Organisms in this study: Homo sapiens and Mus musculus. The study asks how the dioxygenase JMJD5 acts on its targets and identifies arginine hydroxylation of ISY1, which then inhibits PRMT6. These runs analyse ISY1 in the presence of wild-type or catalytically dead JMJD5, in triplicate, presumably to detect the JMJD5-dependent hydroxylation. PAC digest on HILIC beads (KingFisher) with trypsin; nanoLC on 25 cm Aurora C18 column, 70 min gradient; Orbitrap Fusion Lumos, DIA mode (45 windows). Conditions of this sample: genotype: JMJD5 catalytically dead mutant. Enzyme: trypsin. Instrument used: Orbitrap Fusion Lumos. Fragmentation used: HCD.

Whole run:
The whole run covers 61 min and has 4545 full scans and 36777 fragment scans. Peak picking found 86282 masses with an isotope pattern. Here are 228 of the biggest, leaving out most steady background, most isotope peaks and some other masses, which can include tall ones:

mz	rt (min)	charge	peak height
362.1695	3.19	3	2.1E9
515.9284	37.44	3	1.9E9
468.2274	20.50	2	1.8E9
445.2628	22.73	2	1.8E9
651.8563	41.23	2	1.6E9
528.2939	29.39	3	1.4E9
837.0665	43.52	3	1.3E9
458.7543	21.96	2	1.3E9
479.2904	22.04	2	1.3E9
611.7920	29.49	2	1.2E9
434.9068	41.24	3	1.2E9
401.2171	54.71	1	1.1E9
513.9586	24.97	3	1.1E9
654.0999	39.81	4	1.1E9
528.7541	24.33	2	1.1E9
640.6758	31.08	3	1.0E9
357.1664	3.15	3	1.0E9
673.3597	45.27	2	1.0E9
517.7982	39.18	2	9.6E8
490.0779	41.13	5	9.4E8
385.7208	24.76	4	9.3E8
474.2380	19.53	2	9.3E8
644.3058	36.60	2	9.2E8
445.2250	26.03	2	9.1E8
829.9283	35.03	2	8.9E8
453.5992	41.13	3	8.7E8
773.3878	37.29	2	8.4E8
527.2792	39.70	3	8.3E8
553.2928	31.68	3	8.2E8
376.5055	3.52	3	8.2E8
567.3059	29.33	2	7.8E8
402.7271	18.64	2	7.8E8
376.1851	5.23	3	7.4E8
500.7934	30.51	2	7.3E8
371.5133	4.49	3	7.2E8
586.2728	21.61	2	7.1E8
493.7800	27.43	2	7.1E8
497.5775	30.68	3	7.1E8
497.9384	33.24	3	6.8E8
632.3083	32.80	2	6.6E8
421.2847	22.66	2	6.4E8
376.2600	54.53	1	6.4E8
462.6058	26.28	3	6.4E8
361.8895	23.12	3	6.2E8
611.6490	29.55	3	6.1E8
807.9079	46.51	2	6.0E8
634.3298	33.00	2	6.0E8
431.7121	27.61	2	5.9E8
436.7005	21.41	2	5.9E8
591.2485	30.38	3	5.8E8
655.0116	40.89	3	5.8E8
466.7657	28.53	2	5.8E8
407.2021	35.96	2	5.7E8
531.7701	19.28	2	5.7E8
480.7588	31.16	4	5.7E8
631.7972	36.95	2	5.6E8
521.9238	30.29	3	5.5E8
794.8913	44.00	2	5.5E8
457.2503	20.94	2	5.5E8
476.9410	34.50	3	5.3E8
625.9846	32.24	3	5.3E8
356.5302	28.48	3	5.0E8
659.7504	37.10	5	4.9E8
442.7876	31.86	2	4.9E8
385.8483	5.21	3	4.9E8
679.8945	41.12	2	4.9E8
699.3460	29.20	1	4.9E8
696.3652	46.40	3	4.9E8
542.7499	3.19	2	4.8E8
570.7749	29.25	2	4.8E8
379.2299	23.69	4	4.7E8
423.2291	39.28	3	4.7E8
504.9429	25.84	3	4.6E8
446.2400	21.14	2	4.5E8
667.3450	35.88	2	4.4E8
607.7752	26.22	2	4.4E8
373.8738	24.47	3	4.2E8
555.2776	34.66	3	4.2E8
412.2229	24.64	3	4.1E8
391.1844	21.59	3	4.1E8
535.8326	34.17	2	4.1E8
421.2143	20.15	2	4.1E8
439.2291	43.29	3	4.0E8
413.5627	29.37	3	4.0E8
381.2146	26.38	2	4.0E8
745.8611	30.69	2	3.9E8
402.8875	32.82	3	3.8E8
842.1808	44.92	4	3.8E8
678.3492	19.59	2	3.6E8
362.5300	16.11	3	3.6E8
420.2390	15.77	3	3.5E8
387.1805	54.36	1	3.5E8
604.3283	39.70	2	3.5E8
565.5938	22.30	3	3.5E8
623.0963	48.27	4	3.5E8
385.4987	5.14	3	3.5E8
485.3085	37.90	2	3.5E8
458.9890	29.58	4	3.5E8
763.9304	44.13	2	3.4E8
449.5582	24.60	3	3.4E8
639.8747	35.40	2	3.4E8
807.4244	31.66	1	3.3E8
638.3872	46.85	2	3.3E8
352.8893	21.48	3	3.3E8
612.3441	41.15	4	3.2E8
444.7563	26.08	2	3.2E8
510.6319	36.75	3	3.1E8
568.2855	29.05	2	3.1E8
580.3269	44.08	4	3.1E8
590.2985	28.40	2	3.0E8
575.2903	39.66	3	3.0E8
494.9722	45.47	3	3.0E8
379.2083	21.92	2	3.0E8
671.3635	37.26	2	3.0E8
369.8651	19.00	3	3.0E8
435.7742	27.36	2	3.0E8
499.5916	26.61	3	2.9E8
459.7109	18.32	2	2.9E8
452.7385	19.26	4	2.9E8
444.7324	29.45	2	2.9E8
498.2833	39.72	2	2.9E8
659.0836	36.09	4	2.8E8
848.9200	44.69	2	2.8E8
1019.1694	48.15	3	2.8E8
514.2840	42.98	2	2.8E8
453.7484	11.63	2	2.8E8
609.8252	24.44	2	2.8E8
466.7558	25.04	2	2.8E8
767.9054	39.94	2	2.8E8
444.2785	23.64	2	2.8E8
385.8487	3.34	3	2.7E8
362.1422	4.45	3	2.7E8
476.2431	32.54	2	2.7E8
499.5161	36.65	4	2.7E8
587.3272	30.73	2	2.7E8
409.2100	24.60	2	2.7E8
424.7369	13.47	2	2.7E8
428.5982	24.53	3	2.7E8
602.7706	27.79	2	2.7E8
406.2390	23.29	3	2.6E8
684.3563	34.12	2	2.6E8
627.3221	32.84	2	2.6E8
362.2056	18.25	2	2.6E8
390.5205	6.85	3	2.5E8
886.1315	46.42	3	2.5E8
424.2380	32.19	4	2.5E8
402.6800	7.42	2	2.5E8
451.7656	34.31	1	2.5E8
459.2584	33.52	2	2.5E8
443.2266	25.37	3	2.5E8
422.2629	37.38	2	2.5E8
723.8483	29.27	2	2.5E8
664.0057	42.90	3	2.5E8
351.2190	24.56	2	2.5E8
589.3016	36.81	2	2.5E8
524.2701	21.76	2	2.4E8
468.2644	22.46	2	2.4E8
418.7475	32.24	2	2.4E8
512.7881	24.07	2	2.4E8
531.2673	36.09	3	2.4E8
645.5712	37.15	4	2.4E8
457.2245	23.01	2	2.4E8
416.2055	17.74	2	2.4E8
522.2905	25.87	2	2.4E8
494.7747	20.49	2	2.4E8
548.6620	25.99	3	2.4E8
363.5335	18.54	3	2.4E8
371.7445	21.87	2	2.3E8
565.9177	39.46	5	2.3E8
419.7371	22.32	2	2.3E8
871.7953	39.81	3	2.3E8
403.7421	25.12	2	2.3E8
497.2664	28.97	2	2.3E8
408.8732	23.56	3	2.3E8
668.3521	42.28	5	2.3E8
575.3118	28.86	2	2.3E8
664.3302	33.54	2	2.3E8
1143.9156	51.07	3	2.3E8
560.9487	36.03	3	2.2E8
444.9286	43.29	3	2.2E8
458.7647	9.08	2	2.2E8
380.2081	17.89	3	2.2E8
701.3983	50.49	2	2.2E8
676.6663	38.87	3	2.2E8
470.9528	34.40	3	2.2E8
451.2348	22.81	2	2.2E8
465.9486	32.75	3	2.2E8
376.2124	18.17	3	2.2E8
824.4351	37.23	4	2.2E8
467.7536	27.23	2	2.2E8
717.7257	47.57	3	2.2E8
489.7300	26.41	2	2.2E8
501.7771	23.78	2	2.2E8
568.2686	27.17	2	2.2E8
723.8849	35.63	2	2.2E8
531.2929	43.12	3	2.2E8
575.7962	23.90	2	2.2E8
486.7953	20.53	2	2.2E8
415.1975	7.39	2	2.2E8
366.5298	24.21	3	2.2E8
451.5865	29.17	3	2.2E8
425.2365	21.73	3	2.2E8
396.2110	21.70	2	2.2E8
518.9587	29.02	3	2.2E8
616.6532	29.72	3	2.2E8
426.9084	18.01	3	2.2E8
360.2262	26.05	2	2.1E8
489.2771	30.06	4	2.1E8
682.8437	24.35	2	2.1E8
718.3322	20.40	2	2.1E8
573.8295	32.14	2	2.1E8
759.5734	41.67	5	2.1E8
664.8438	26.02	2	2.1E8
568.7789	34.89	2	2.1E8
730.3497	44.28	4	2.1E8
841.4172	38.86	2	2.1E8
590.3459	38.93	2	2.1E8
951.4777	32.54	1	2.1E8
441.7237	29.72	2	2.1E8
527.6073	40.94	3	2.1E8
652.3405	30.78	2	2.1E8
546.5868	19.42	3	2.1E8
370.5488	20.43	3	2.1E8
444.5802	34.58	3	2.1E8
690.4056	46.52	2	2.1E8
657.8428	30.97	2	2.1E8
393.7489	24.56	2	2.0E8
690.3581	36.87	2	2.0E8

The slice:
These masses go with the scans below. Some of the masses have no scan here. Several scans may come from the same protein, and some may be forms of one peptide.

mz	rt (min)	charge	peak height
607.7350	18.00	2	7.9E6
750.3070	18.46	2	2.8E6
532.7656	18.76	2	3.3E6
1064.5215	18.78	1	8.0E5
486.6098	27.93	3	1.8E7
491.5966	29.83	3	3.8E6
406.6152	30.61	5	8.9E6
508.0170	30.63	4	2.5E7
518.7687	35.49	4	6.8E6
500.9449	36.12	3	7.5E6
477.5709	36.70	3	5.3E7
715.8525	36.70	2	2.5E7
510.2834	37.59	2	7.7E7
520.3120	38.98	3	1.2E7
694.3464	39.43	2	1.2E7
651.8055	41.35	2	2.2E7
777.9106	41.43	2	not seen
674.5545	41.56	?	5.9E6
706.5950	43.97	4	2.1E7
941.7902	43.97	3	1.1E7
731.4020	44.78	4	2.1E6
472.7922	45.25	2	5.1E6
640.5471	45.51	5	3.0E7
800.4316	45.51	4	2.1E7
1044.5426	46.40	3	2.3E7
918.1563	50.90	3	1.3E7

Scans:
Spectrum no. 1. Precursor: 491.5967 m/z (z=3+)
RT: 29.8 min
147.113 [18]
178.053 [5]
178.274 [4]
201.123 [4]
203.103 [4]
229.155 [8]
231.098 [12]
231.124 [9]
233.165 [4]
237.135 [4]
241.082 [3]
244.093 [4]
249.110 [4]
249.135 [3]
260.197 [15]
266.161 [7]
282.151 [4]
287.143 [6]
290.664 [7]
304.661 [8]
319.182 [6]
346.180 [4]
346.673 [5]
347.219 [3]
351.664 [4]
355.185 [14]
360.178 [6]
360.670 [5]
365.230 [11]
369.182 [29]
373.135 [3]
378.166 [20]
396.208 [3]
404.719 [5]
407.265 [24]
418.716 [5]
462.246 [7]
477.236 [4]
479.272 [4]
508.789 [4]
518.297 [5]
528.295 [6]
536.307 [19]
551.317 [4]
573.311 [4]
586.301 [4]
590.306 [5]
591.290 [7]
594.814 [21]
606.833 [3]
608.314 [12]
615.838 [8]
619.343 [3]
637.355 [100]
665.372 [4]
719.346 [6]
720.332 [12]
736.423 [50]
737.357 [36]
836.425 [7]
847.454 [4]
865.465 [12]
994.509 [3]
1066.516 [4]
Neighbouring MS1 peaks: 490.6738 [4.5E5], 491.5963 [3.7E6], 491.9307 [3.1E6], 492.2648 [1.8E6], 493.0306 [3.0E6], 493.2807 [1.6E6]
Best hit: KHVNEEVTEFLK (confidence 0.99)
Peak annotations: 147.113 (y1), 260.197 (y2), 407.265 (y3), 536.307 (y4), 637.355 (y5), 319.182 (y5^2+), 736.423 (y6), 865.465 (y7), 994.509 (y8), 266.161 (b2), 365.230 (b3), 479.272 (b4), 608.314 (b5), 304.661 (b5^2+), 737.357 (b6), 369.182 (b6^2+), 836.425 (b7), 418.716 (b7^2+), 1066.516 (b9), 518.297 (y4-H2O), 619.343 (y5-H2O), 847.454 (y7-H2O), 249.135 (b2-NH3), 347.219 (b3-H2O), 462.246 (b4-NH3), 590.306 (b5-H2O), 591.290 (b5-NH3), 719.346 (b6-H2O), 720.332 (b6-NH3), 360.178 (b6-H2O^2+), 360.670 (b6-NH3^2+), 201.123 (int(VT)), 203.103 (int(TE-CO)), 231.098 (int(TE)), 237.135 (int(HV)), 244.093 (int(NE)), 373.135 (int(NEE)), 378.166 (int(TEF)), 477.236 (int(VTEF))

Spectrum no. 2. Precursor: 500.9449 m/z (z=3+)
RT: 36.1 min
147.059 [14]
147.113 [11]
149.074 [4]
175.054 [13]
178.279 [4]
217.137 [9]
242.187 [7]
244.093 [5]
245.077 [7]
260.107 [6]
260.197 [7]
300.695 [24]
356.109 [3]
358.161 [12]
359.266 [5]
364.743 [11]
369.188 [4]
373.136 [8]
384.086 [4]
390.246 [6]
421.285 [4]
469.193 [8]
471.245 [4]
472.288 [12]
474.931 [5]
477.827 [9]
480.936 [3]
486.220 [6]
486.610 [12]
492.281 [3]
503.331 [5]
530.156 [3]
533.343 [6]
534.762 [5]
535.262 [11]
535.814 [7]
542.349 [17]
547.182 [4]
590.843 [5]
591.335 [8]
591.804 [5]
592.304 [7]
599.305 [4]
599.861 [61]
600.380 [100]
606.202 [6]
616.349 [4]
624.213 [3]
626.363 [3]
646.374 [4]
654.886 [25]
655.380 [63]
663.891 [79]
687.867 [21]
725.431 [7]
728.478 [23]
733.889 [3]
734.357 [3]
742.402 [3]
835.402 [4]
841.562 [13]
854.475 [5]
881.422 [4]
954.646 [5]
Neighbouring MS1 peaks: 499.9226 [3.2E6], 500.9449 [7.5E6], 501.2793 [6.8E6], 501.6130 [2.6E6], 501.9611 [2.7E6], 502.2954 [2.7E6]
Best hit: (+43.01)-MQDELLKPISRK (confidence 0.90)
Peak annotations: 147.113 (y1), 390.246 (y3), 503.331 (y4), 600.380 (y5), 300.695 (y5^2+), 728.478 (y6), 364.743 (y6^2+), 841.562 (y7), 421.285 (y7^2+), 954.646 (y8), 477.827 (y8^2+), 542.349 (y9^2+), 599.861 (y10^2+), 663.891 (y11^2+), 175.054 (b1), 547.182 (b4), 533.343 (y9-H2O^2+), 654.886 (y11-H2O^2+), 655.380 (y11-NH3^2+), 530.156 (b4-NH3), 147.059 (a1), 242.187 (int(LK)), 244.093 (int(QD)), 245.077 (int(DE)), 358.161 (int(DEL)), 373.136 (int(QDE)), 471.245 (int(DELL)), 486.220 (int(QDEL))

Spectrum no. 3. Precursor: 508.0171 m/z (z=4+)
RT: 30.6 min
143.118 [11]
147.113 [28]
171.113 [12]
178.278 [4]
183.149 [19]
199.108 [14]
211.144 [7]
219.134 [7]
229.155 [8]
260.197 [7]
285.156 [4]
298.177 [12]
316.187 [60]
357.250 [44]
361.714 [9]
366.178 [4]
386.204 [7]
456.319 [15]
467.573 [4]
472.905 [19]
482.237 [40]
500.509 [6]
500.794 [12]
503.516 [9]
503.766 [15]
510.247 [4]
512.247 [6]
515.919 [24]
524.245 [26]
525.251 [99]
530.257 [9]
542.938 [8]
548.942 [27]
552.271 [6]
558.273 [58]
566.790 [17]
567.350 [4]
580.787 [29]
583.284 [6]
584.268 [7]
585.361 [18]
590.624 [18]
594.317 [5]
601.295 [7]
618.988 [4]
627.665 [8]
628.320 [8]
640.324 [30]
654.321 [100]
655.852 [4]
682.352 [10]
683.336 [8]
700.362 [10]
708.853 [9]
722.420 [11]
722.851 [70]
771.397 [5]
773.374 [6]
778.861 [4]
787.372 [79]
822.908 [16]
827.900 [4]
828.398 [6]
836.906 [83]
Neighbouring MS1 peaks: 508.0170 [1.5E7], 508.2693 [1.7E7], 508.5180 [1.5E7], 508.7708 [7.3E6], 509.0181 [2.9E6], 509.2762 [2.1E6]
Best hit: MTMRERNQIFHEVPLK (confidence 0.99)
Peak annotations: 147.113 (y1), 260.197 (y2), 357.250 (y3), 456.319 (y4), 585.361 (y5), 722.420 (y6), 361.714 (y6^2+), 524.245 (b8^2+), 580.787 (b9^2+), 654.321 (b10^2+), 722.851 (b11^2+), 482.237 (b11^3+), 787.372 (b12^2+), 525.251 (b12^3+), 836.906 (b13^2+), 558.273 (b13^3+), 590.624 (b14^3+), 628.320 (b15^3+), 567.350 (y5-H2O), 778.861 (b12-NH3^2+), 827.900 (b13-H2O^2+), 828.398 (b13-NH3^2+), 503.516 (p-H2O^4+), 503.766 (p-NH3^4+), 183.149 (int(PL-CO)), 211.144 (int(PL)), 366.178 (int(HEV))

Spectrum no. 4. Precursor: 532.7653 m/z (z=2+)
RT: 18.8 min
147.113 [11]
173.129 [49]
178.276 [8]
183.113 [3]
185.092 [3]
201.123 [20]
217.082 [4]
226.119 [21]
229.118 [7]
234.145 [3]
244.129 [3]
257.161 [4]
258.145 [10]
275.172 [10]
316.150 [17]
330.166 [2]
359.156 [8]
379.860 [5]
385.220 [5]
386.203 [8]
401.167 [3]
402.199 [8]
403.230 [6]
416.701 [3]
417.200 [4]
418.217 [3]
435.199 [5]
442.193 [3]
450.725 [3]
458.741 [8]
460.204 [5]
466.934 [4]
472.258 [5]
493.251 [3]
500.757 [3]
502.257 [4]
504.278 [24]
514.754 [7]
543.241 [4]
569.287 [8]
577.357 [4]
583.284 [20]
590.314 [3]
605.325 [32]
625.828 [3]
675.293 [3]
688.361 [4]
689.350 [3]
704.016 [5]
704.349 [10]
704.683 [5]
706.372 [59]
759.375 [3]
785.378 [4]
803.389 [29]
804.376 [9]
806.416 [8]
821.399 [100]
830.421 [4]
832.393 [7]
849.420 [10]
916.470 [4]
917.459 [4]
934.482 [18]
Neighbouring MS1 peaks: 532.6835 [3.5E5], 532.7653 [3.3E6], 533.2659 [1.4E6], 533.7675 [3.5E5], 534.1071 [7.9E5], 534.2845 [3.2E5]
Best hit: (+43.01)-SLDTTTQQK (confidence 0.90)
Peak annotations: 147.113 (y1), 275.172 (y2), 403.230 (y3), 504.278 (y4), 605.325 (y5), 706.372 (y6), 821.399 (y7), 934.482 (y8), 244.129 (b2), 359.156 (b3), 460.204 (b4), 257.161 (y2-H2O), 258.145 (y2-NH3), 385.220 (y3-H2O), 386.203 (y3-NH3), 688.361 (y6-H2O), 689.350 (y6-NH3), 803.389 (y7-H2O), 804.376 (y7-NH3), 402.199 (y7-H2O^2+), 916.470 (y8-H2O), 917.459 (y8-NH3), 458.741 (y8-H2O^2+), 226.119 (b2-H2O), 442.193 (b4-H2O), 543.241 (b5-H2O), 201.123 (int(LD-CO)), 217.082 (int(DT)), 229.118 (int(LD)), 330.166 (int(LDT))

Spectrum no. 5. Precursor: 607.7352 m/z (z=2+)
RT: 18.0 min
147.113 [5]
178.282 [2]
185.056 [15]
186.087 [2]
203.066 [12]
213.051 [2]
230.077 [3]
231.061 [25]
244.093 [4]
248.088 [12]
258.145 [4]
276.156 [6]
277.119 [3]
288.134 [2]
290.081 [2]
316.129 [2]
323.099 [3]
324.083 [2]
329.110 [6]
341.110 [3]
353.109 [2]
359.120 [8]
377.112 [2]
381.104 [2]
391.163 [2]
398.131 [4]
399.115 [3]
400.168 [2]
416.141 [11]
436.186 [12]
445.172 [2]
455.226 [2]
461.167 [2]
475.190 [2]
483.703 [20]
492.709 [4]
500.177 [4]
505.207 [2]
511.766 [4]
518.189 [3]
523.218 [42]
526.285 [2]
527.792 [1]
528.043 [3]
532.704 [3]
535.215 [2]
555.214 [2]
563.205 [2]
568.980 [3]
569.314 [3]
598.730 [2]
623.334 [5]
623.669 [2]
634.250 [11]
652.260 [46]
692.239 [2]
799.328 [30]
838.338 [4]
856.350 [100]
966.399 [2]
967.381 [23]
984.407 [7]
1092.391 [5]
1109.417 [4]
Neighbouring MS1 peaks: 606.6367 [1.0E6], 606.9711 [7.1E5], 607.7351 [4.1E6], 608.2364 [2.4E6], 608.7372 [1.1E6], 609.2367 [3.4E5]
Best hit: DDQGFESC(+57.02)EK (confidence 0.99)
Peak annotations: 147.113 (y1), 276.156 (y2), 436.186 (y3), 523.218 (y4), 652.260 (y5), 799.328 (y6), 400.168 (y6^2+), 856.350 (y7), 984.407 (y8), 492.709 (y8^2+), 231.061 (b2), 359.120 (b3), 416.141 (b4), 563.205 (b5), 258.145 (y2-H2O), 505.207 (y4-H2O), 634.250 (y5-H2O), 391.163 (y6-H2O^2+), 838.338 (y7-H2O), 966.399 (y8-H2O), 967.381 (y8-NH3), 483.703 (y8-H2O^2+), 213.051 (b2-H2O), 341.110 (b3-H2O), 398.131 (b4-H2O), 399.115 (b4-NH3), 203.066 (a2), 535.215 (a5), 598.730 (p-H2O^2+), 186.087 (int(QG)), 244.093 (int(DQ)), 277.119 (int(FE)), 290.081 (int(C(+57.02)E)), 377.112 (int(ESC(+57.02)))

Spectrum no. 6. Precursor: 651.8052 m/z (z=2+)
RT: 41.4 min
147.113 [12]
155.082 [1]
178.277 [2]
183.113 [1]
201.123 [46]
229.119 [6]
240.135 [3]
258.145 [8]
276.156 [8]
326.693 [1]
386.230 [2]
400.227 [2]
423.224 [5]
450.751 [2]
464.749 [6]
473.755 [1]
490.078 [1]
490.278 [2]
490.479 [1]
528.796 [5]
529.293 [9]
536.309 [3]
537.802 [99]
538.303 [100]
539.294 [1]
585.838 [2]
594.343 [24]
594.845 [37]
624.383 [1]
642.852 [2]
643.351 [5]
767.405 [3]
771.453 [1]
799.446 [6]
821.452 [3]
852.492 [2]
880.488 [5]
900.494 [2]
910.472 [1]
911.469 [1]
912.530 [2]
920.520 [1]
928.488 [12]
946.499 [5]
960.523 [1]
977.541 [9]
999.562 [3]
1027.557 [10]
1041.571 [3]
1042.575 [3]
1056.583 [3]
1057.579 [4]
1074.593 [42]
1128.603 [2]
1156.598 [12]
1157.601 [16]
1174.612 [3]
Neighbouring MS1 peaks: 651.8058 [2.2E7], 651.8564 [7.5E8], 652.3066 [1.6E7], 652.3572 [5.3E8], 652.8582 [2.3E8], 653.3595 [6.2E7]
Best hit: NDYLQYLDMK (confidence 0.60)
Peak annotations: 147.113 (y1), 910.472 (y7), 911.469 (y7 iso1)
Another precursor seems to contribute: DLPGVRELFEK (2+), giving 229.119 (b2), 276.156 (y2), 423.224 (y3), 536.309 (y4), 767.405 (b7), 821.452 (y6), 880.488 (b8), 920.520 (y7), 977.541 (y8), 1027.557 (b9), 1074.593 (y9), 1156.598 (b10)

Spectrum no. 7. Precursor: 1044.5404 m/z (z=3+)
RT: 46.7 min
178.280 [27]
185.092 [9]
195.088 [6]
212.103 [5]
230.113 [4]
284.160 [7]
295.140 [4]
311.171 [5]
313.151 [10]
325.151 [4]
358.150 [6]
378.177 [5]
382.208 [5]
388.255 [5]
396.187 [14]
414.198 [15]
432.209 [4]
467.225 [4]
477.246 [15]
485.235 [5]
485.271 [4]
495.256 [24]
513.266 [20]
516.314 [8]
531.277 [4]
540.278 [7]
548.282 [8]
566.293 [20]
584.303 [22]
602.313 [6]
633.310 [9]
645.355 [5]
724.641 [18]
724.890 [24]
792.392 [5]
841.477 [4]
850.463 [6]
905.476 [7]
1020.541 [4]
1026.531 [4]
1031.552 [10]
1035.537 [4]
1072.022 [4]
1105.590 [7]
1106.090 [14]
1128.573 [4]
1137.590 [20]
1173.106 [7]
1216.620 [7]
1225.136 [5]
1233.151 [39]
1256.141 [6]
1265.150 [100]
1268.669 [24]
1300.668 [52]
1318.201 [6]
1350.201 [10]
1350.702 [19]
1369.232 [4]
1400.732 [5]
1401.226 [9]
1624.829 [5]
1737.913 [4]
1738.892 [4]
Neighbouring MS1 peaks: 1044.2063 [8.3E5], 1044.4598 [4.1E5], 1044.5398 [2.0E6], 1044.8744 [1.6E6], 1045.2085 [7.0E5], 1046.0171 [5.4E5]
Best hit: AGTTTVAPSAPDISANSRSLSQILM(+15.99)EQLQK with an M+1 precursor (confidence 0.90)
Peak annotations: 388.255 (y3), 516.314 (y4), 645.355 (y5), 792.392 (y6), 905.476 (y7), 1031.552 (y18^2+), 1137.590 (y20^2+), 1173.106 (y21^2+), 1216.620 (y22^2+), 1265.150 (y23^2+), 1300.668 (y24^2+), 1350.201 (y25^2+), 1400.732 (y26^2+), 230.113 (b3), 432.209 (b5), 531.277 (b6), 602.313 (b7), 841.477 (y7-CH4SO), 1105.590 (y20-CH4SO^2+), 1233.151 (y23-CH4SO^2+), 1256.141 (y23-H2O^2+), 1268.669 (y24-CH4SO^2+), 1318.201 (y25-CH4SO^2+), 212.103 (b3-H2O), 313.151 (b4-H2O), 414.198 (b5-H2O), 513.266 (b6-H2O), 584.303 (b7-H2O), 185.092 (int(PS)), 1106.090 (y20-CH4SO^2+ iso1), 1350.702 (y25^2+ iso1), 1401.226 (y26^2+ iso1)

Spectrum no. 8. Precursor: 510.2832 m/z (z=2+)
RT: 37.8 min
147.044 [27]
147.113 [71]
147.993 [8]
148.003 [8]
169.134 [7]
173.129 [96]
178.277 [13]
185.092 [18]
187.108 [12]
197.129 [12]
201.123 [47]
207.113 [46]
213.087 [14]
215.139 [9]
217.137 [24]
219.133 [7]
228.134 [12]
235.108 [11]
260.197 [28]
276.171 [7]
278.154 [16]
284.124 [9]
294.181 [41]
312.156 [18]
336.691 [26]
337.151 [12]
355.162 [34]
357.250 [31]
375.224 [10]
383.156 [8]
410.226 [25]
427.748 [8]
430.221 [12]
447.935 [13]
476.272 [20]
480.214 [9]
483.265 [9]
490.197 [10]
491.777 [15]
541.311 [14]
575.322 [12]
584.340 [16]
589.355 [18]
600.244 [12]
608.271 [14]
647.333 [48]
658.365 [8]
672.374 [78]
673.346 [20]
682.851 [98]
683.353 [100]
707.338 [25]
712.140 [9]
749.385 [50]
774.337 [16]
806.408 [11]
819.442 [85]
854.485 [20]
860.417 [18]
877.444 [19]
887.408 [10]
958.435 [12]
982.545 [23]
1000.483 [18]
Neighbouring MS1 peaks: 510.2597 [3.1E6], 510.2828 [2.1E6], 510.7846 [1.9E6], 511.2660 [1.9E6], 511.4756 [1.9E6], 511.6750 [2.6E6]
Best hit: TVFPSMPIK (confidence 0.99)
Peak annotations: 147.113 (y1), 260.197 (y2), 357.250 (y3), 575.322 (y5), 672.374 (y6), 336.691 (y6^2+), 819.442 (y7), 410.226 (y7^2+), 201.123 (b2), 173.129 (a2)

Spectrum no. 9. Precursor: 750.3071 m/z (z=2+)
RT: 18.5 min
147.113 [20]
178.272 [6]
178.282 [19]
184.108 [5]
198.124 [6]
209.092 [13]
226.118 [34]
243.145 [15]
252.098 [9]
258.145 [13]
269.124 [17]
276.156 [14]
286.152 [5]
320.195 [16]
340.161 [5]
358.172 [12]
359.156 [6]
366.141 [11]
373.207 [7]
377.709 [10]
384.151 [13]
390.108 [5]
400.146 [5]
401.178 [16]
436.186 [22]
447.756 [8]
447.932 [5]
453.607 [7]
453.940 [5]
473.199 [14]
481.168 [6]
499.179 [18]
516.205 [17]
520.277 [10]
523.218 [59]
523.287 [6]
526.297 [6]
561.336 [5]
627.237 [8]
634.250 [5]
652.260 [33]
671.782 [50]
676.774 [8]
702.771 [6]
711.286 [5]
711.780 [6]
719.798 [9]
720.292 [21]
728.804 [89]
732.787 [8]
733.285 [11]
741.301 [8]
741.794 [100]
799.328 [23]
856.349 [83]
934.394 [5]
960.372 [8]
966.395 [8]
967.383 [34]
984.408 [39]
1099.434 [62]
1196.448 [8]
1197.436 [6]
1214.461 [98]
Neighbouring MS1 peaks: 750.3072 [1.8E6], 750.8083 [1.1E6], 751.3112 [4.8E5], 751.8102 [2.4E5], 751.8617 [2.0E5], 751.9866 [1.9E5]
Against scan 5, this peptide measures about 285.14 Da heavier. The peaks in common include scan 5's y1, y2, y3, y4, y5, y6, y7 and y8. Moved by the same mass: that scan's b2 to 516.205 (b4 here).
Best hit: (+43.01)-NKDDQGFESC(+57.02)EK (confidence 0.90)
Peak annotations: 147.113 (y1), 276.156 (y2), 436.186 (y3), 523.218 (y4), 652.260 (y5), 799.328 (y6), 856.349 (y7), 984.408 (y8), 1099.434 (y9), 1214.461 (y10), 671.782 (y11^2+), 286.152 (b2), 401.178 (b3), 516.205 (b4), 258.145 (y2-H2O), 634.250 (y5-H2O), 966.395 (y8-H2O), 967.383 (y8-NH3), 1196.448 (y10-H2O), 1197.436 (y10-NH3), 269.124 (b2-NH3), 384.151 (b3-NH3), 499.179 (b4-NH3), 627.237 (b5-NH3), 960.372 (b8-NH3), 741.301 (p-H2O^2+), 741.794 (p-NH3^2+), 359.156 (int(KDD))

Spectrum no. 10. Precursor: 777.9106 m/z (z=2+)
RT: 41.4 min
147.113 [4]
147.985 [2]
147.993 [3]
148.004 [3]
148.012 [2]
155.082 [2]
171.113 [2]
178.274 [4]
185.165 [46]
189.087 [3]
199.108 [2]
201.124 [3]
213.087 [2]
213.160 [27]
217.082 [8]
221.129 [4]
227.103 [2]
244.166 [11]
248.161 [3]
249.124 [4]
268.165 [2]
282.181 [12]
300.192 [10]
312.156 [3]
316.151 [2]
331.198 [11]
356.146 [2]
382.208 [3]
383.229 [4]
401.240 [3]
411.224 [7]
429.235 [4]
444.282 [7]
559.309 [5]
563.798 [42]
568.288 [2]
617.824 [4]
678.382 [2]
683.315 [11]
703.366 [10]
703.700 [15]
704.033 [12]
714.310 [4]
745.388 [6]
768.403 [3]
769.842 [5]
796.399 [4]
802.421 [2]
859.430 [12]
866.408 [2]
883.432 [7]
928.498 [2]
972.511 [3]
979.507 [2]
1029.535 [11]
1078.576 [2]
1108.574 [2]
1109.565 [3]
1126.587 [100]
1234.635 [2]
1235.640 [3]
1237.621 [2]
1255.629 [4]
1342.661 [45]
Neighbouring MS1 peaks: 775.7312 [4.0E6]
Best hit: VISEPGLNWDISPK (confidence 0.99)
Peak annotations: 147.113 (y1), 244.166 (y2), 331.198 (y3), 444.282 (y4), 559.309 (y5), 745.388 (y6), 859.430 (y7), 972.511 (y8), 1029.535 (y9), 1126.587 (y10), 563.798 (y10^2+), 1255.629 (y11), 1342.661 (y12), 213.160 (b2), 300.192 (b3), 429.235 (b4), 1108.574 (y10-H2O), 1109.565 (y10-NH3), 1237.621 (y11-H2O), 282.181 (b3-H2O), 411.224 (b4-H2O), 678.382 (b7-H2O), 185.165 (a2), 401.240 (a4), 155.082 (int(PG)), 171.113 (int(GL)), 189.087 (int(SE-CO)), 199.108 (int(EP-CO)), 201.124 (int(IS)), 217.082 (int(SE)), 227.103 (int(EP)), 268.165 (int(PGL)), 316.151 (int(DIS)), 382.208 (int(PGLN)), 568.288 (int(PGLNW)), 683.315 (int(PGLNWD))

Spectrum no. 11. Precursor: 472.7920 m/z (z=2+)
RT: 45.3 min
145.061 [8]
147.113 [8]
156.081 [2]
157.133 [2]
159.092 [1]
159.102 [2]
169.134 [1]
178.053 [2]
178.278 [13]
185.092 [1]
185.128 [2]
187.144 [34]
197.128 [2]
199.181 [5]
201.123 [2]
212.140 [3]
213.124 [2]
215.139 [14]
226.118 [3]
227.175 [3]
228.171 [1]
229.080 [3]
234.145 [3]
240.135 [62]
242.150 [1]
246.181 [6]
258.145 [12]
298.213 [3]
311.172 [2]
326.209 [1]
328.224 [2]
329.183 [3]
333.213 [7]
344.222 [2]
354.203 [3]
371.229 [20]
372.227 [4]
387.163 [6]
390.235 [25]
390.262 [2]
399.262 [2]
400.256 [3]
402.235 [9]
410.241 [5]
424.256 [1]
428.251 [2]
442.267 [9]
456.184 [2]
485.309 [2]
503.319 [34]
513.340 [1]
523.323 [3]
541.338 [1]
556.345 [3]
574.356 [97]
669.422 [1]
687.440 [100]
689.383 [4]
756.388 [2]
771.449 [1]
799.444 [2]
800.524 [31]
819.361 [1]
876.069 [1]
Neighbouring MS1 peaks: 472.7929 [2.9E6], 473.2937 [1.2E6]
Best hit: (+43.01)-TLLALGSVK (confidence 0.90)
Peak annotations: 147.113 (y1), 246.181 (y2), 333.213 (y3), 390.235 (y4), 503.319 (y5), 574.356 (y6), 687.440 (y7), 344.222 (y7^2+), 800.524 (y8), 145.061 (b1), 258.145 (b2), 371.229 (b3), 442.267 (b4), 228.171 (y2-H2O), 372.227 (y4-H2O), 485.309 (y5-H2O), 556.345 (y6-H2O), 240.135 (b2-H2O), 424.256 (b4-H2O), 157.133 (int(LA-CO)), 185.128 (int(LA)), 199.181 (int(LL-CO)), 227.175 (int(LL)), 242.150 (int(ALG)), 298.213 (int(LLA)), 329.183 (int(ALGS))

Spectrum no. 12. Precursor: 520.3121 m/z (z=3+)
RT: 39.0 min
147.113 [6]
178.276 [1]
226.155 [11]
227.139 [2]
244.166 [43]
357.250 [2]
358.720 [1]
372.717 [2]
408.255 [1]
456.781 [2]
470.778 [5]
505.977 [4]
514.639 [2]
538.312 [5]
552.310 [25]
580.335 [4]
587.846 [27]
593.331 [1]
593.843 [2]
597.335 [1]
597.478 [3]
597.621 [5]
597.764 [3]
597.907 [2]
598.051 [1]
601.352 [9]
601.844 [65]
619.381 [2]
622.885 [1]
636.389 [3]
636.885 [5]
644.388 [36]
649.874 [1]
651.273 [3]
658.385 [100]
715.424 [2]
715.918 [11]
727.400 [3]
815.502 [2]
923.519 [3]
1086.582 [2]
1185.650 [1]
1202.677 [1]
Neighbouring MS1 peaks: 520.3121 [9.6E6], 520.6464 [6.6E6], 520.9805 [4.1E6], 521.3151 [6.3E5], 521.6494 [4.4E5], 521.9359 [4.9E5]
Best hit: unidentified

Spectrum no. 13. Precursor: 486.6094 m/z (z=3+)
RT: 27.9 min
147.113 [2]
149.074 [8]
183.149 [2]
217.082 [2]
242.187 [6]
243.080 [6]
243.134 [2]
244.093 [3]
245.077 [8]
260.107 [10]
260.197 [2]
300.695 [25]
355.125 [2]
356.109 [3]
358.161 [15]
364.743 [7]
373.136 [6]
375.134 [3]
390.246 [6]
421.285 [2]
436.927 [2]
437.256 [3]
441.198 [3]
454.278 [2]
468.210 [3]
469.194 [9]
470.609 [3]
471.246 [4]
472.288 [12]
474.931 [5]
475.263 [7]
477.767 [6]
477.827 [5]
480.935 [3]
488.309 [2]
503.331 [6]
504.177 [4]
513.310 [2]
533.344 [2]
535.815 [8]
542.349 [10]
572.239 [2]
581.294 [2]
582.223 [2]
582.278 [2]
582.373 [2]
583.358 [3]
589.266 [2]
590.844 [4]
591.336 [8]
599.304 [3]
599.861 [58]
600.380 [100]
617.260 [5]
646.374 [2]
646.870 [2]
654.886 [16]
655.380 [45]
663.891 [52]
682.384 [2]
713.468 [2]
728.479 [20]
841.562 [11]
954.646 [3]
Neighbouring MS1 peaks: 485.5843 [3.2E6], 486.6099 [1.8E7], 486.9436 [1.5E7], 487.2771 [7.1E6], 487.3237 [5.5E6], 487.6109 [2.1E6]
Relative to scan 2, this peptide measures about 43.01 Da lighter. The peaks in common include that scan's y6^2+, y7, y7^2+, y8, y8^2+, y9^2+, y10^2+ and y11^2+. Moved by the same mass: scan 2's b4 to 504.177.
Best hit: MQDELLKPISRK (confidence 0.99)
Peak annotations: 147.113 (y1), 390.246 (y3), 503.331 (y4), 600.380 (y5), 300.695 (y5^2+), 728.479 (y6), 364.743 (y6^2+), 841.562 (y7), 421.285 (y7^2+), 954.646 (y8), 477.827 (y8^2+), 542.349 (y9^2+), 599.861 (y10^2+), 663.891 (y11^2+), 260.107 (b2), 375.134 (b3), 504.177 (b4), 617.260 (b5), 582.373 (y5-H2O), 583.358 (y5-NH3), 533.344 (y9-H2O^2+), 654.886 (y11-H2O^2+), 655.380 (y11-NH3^2+), 243.080 (b2-NH3), 589.266 (a5), 480.935 (p-NH3^3+), 217.082 (int(DE-CO)), 242.187 (int(LK)), 243.134 (int(EL)), 244.093 (int(QD)), 245.077 (int(DE)), 355.125 (int(QDE-H2O)), 358.161 (int(DEL)), 373.136 (int(QDE)), 454.278 (int(PISR)), 471.246 (int(DELL))

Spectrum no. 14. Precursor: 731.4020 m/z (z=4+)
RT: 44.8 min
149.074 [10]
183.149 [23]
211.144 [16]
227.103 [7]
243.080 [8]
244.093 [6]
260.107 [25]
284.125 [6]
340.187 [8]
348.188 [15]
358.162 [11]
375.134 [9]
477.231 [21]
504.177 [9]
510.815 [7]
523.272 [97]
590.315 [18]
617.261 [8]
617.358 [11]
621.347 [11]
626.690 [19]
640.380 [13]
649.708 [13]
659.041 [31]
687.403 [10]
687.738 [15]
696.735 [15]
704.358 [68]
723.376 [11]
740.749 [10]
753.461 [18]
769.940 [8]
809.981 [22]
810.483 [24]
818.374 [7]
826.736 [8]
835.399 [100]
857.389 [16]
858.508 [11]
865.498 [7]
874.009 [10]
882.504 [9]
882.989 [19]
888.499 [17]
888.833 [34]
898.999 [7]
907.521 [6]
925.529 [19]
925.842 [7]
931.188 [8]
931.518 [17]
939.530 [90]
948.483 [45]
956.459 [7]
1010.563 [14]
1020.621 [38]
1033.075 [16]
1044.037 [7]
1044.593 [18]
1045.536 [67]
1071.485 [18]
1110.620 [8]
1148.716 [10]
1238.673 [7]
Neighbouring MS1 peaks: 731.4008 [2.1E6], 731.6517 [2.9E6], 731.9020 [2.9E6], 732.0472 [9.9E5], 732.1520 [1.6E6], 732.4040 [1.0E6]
Against scan 13, this peptide measures about 1464.77 Da heavier. Shared peaks include that scan's b2, b3, b4 and b5. Shifted by that mass, divided by the ion's charge: scan 13's y5^2+ to 1033.075 (y18^2+ here).
Best hit: MQDELLKPISRKVPELPLMNLENSK (confidence 0.99)
Peak annotations: 348.188 (y3), 477.231 (y4), 590.315 (y5), 704.358 (y6), 835.399 (y7), 948.483 (y8), 1045.536 (y9), 523.272 (y9^2+), 1033.075 (y18^2+), 888.499 (y23^3+), 931.188 (y24^3+), 260.107 (b2), 375.134 (b3), 504.177 (b4), 617.261 (b5), 769.940 (b13^2+), 882.989 (b15^2+), 939.530 (b16^2+), 626.690 (b16^3+), 659.041 (b17^3+), 1044.593 (b18^2+), 696.735 (b18^3+), 818.374 (y7-NH3), 243.080 (b2-NH3), 183.149 (int(PI-CO)), 211.144 (int(PI)), 227.103 (int(PE)), 244.093 (int(QD)), 340.187 (int(PEL)), 358.162 (int(DEL)), 888.833 (y23^3+ iso1), 931.518 (y24^3+ iso1)
Another precursor seems to contribute: RIQEIIEQLDVTTSEYEK (3+), giving 640.380 (b5), 753.461 (b6), 857.389 (y7), 882.504 (b7), 956.459 (y8), 1010.563 (b8), 1071.485 (y9), 1238.673 (b10)

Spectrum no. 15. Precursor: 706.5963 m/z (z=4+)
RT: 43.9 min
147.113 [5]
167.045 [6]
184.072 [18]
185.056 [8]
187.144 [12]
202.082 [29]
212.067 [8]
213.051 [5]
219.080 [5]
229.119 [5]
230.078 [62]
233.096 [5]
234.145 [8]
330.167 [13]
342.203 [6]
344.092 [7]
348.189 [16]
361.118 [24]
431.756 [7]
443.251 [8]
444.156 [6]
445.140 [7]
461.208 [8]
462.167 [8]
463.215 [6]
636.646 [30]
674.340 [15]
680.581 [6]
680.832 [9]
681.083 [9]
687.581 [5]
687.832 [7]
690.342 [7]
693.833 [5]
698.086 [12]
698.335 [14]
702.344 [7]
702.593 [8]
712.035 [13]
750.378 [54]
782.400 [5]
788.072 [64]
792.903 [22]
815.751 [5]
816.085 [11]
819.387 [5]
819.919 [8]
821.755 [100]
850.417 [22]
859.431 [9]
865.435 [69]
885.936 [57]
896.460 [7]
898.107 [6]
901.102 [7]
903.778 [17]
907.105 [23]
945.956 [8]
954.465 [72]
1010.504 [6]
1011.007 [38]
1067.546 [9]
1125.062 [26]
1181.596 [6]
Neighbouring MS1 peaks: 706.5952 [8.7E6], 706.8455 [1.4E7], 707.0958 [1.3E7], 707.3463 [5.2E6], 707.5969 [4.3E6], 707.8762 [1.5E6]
Best hit: NDMTIDILHADGERPNVLENLDNSK (confidence 0.99)
Peak annotations: 147.113 (y1), 234.145 (y2), 348.189 (y3), 463.215 (y4), 690.342 (y6), 819.387 (y7), 792.903 (y14^2+), 850.417 (y15^2+), 885.936 (y16^2+), 954.465 (y17^2+), 636.646 (y17^3+), 1011.007 (y18^2+), 674.340 (y18^3+), 1067.546 (y19^2+), 712.035 (y19^3+), 1125.062 (y20^2+), 750.378 (y20^3+), 1181.596 (y21^2+), 788.072 (y21^3+), 821.755 (y22^3+), 865.435 (y23^3+), 903.778 (y24^3+), 230.078 (b2), 361.118 (b3), 462.167 (b4), 945.956 (y17-NH3^2+), 212.067 (b2-H2O), 213.051 (b2-NH3), 344.092 (b3-NH3), 444.156 (b4-H2O), 445.140 (b4-NH3), 202.082 (a2), 702.344 (p-NH3^4+), 229.119 (int(ID)), 233.096 (int(MT)), 330.167 (int(TID)), 342.203 (int(IDI)), 443.251 (int(TIDI)), 461.208 (int(DMTI)), 702.593 (p-NH3^4+ iso1)

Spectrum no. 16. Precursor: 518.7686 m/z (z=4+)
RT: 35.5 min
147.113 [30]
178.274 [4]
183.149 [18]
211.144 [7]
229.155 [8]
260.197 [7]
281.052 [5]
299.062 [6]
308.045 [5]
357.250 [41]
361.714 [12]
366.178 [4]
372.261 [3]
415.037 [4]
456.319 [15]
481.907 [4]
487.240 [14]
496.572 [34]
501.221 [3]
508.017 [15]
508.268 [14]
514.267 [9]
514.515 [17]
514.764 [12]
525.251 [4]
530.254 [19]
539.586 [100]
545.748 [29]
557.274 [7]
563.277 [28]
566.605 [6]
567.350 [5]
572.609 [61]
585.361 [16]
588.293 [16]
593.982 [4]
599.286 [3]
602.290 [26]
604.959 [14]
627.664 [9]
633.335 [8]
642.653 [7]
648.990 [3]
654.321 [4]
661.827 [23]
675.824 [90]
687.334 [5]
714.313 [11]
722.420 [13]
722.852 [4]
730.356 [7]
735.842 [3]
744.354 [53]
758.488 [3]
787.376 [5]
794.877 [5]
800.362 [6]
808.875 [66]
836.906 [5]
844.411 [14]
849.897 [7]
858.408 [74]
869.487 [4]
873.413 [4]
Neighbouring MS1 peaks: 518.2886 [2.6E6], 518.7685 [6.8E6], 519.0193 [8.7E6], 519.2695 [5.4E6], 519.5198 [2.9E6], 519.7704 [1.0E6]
Against scan 3, this peptide measures about 43.01 Da heavier. The peaks in common include scan 3's y1, y2, y3, y4, y5, y6 and y6^2+. Moved by the same mass, divided by the ion's charge: that scan's b8^2+ to 545.748, b9^2+ to 602.290, b10^2+ to 675.824, b11^2+ to 744.354, b11^3+ to 496.572.
Best hit: (+43.01)-MTMRERNQIFHEVPLK (confidence 0.60)
Peak annotations: 147.113 (y1), 260.197 (y2), 357.250 (y3), 456.319 (y4), 585.361 (y5), 722.420 (y6), 361.714 (y6^2+), 869.487 (y7), 633.335 (y15^3+), 545.748 (b8^2+), 602.290 (b9^2+), 675.824 (b10^2+), 744.354 (b11^2+), 496.572 (b11^3+), 808.875 (b12^2+), 539.586 (b12^3+), 858.408 (b13^2+), 572.609 (b13^3+), 604.959 (b14^3+), 642.653 (b15^3+), 567.350 (y5-H2O), 735.842 (b11-NH3^2+), 800.362 (b12-NH3^2+), 849.897 (b13-NH3^2+), 514.267 (p-H2O^4+), 514.515 (p-NH3^4+), 183.149 (int(PL-CO)), 211.144 (int(PL)), 366.178 (int(HEV)), 514.764 (p-NH3^4+ iso1)

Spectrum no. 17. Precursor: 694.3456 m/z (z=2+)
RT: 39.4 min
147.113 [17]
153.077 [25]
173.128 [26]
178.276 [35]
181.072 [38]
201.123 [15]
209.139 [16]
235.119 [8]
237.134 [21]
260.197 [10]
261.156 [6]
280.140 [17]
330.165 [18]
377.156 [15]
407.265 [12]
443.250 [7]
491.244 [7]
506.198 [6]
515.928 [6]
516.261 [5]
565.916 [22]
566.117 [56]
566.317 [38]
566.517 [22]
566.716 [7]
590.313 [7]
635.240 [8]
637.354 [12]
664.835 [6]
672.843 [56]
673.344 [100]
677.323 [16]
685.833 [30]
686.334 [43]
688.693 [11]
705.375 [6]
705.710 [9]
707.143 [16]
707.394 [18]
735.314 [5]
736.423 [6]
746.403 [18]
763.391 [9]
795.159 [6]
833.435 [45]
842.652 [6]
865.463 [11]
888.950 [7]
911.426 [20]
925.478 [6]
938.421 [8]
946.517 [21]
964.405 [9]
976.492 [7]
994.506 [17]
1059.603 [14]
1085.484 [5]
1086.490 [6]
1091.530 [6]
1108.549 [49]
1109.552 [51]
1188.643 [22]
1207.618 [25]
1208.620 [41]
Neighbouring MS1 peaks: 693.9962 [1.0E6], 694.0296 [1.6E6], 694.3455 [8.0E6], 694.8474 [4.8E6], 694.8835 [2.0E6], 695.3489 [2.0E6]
Compared with scan 1, this peptide measures about 85.09 Da lighter. Recurring here: scan 1's y1, y2, y3, y5, y6, y7 and y8. Moved by the same mass: that scan's b2 to 181.072 (b1 here), b3 to 280.140 (b2 here).
Best hit: (+43.01)-HVNEEVTEFLK (confidence 0.90)
Peak annotations: 147.113 (y1), 260.197 (y2), 407.265 (y3), 637.354 (y5), 736.423 (y6), 865.463 (y7), 994.506 (y8), 1108.549 (y9), 1207.618 (y10), 181.072 (b1), 280.140 (b2), 976.492 (y8-H2O), 1091.530 (y9-NH3), 377.156 (b3-NH3), 506.198 (b4-NH3), 635.240 (b5-NH3), 964.405 (b8-NH3), 153.077 (a1), 685.833 (p-NH3^2+), 330.165 (int(EVT)), 686.334 (p-NH3^2+ iso1), 1109.552 (y9 iso1)

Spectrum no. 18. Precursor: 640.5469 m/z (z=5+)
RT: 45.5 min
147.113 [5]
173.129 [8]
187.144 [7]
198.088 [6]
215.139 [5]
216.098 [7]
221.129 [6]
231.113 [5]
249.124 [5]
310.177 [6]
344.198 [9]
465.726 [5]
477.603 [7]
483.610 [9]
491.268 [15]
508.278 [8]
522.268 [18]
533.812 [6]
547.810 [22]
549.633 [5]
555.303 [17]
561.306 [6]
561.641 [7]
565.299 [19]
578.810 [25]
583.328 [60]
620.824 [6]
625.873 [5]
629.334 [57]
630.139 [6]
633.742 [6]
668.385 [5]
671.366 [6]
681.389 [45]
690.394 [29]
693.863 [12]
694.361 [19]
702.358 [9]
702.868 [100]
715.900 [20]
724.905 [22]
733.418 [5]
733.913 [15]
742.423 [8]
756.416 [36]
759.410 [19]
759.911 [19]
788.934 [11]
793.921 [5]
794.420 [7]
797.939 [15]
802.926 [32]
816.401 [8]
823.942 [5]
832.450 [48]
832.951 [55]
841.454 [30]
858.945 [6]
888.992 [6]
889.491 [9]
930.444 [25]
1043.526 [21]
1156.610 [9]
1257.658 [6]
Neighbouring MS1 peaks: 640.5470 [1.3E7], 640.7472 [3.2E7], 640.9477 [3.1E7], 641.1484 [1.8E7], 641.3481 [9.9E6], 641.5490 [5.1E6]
Best hit: LVSRYHPQIALTSQSLFTLLNNHGPTYK (confidence 0.99)
Peak annotations: 147.113 (y1), 310.177 (y2), 508.278 (y4), 565.299 (y5), 702.358 (y6), 816.401 (y7), 930.444 (y8), 465.726 (y8^2+), 1043.526 (y9), 522.268 (y9^2+), 1156.610 (y10), 578.810 (y10^2+), 1257.658 (y11), 629.334 (y11^2+), 702.868 (y12^2+), 759.410 (y13^2+), 802.926 (y14^2+), 756.416 (b6), 491.268 (b8^2+), 547.810 (b9^2+), 583.328 (b10^2+), 690.394 (b12^2+), 733.913 (b13^2+), 797.939 (b14^2+), 841.454 (b15^2+), 561.306 (b15^3+), 620.824 (y11-NH3^2+), 693.863 (y12-H2O^2+), 694.361 (y12-NH3^2+), 793.921 (y14-H2O^2+), 794.420 (y14-NH3^2+), 681.389 (b12-H2O^2+), 724.905 (b13-H2O^2+), 788.934 (b14-H2O^2+), 832.450 (b15-H2O^2+), 888.992 (b16-H2O^2+), 889.491 (b16-NH3^2+), 187.144 (int(LT-CO)), 198.088 (int(SQ-H2O)), 215.139 (int(LT)), 216.098 (int(SQ)), 221.129 (int(FT-CO)), 231.113 (int(FT-H2O)), 249.124 (int(FT)), 561.641 (b15^3+ iso1), 759.911 (y13^2+ iso1), 832.951 (b15-H2O^2+ iso1)

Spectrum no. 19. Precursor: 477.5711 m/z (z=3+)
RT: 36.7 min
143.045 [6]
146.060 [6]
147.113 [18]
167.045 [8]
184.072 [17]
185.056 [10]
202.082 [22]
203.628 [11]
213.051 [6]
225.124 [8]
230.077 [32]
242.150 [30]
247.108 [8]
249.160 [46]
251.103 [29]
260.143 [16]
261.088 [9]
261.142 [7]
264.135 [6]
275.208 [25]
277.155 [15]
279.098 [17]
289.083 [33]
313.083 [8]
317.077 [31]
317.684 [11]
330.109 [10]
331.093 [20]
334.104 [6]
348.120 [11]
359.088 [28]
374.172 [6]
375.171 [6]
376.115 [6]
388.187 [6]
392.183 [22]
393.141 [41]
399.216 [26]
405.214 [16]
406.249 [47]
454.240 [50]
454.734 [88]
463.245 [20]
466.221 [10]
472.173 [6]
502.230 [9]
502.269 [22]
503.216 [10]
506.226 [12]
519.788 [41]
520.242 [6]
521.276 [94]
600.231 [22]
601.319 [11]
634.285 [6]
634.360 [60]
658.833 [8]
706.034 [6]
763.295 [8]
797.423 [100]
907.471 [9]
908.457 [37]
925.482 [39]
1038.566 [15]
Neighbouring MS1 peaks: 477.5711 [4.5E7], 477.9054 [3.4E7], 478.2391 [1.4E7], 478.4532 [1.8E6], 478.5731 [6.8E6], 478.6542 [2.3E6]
Best hit: NDYLQYLDMKK (confidence 0.99)
Peak annotations: 147.113 (y1), 275.208 (y2), 406.249 (y3), 203.628 (y3^2+), 521.276 (y4), 261.142 (y4^2+), 634.360 (y5), 317.684 (y5^2+), 797.423 (y6), 399.216 (y6^2+), 925.482 (y7), 463.245 (y7^2+), 1038.566 (y8), 519.788 (y8^2+), 601.319 (y9^2+), 658.833 (y10^2+), 230.077 (b2), 393.141 (b3), 506.226 (b4), 634.285 (b5), 907.471 (y7-H2O), 908.457 (y7-NH3), 454.240 (y7-H2O^2+), 454.734 (y7-NH3^2+), 213.051 (b2-NH3), 376.115 (b3-NH3), 202.082 (a2), 242.150 (int(LQ)), 249.160 (int(YL-CO)), 251.103 (int(DY-CO)), 260.143 (int(MK)), 277.155 (int(YL)), 279.098 (int(DY)), 375.171 (int(DMK)), 392.183 (int(DYL)), 405.214 (int(YLQ)), 520.242 (int(DYLQ))

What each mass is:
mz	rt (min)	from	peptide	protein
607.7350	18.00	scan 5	DDQGFESC(+57.02)EK	ICE2
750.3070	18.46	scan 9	(+43.01)-NKDDQGFESC(+57.02)EK	ICE2
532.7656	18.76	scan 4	(+43.01)-SLDTTTQQK	ICE2
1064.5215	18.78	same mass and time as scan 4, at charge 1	(+43.01)-SLDTTTQQK	ICE2
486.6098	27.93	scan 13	MQDELLKPISRK	ICE2
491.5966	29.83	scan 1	KHVNEEVTEFLK	ICE2
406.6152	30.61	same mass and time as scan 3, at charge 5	MTMRERNQIFHEVPLK	ICE2
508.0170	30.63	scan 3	MTMRERNQIFHEVPLK	ICE2
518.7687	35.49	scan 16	(+43.01)-MTMRERNQIFHEVPLK (uncertain)	ICE2, if the peptide is right
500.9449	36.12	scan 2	(+43.01)-MQDELLKPISRK	ICE2
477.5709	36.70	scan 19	NDYLQYLDMKK	ICE2
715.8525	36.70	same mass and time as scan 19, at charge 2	NDYLQYLDMKK	ICE2
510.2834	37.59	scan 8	TVFPSMPIK	ICE2
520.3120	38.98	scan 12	unknown	-
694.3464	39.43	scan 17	(+43.01)-HVNEEVTEFLK	ICE2
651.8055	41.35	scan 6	NDYLQYLDMK (uncertain)	ICE2, if the peptide is right
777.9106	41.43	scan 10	VISEPGLNWDISPK	ICE2
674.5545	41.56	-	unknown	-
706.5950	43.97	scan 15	NDMTIDILHADGERPNVLENLDNSK	ICE2
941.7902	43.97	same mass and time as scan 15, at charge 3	NDMTIDILHADGERPNVLENLDNSK	ICE2
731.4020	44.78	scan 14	MQDELLKPISRKVPELPLMNLENSK	ICE2
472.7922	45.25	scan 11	(+43.01)-TLLALGSVK	ICE2
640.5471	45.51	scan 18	LVSRYHPQIALTSQSLFTLLNNHGPTYK	ICE2
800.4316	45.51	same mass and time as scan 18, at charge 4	LVSRYHPQIALTSQSLFTLLNNHGPTYK	ICE2
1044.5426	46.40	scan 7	AGTTTVAPSAPDISANSRSLSQILM(+15.99)EQLQK with an M+1 precursor	ICE2
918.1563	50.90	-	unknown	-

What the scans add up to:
- Scans 1, 2, 3, 4, 5, 7, 8, 9, 10, 11, 13, 14, 15, 17, 18 and 19: 15 peptides of Little elongation complex subunit 2 (ICE2, Q659A1). These scans cover residues 6-19, 130-151, 218-226, 230-238, 272-299, 333-348, 437-466, 483-494, 528-552, 651-675 and 932-940 of its 982 residues. Scans 6 and 16 may belong here too.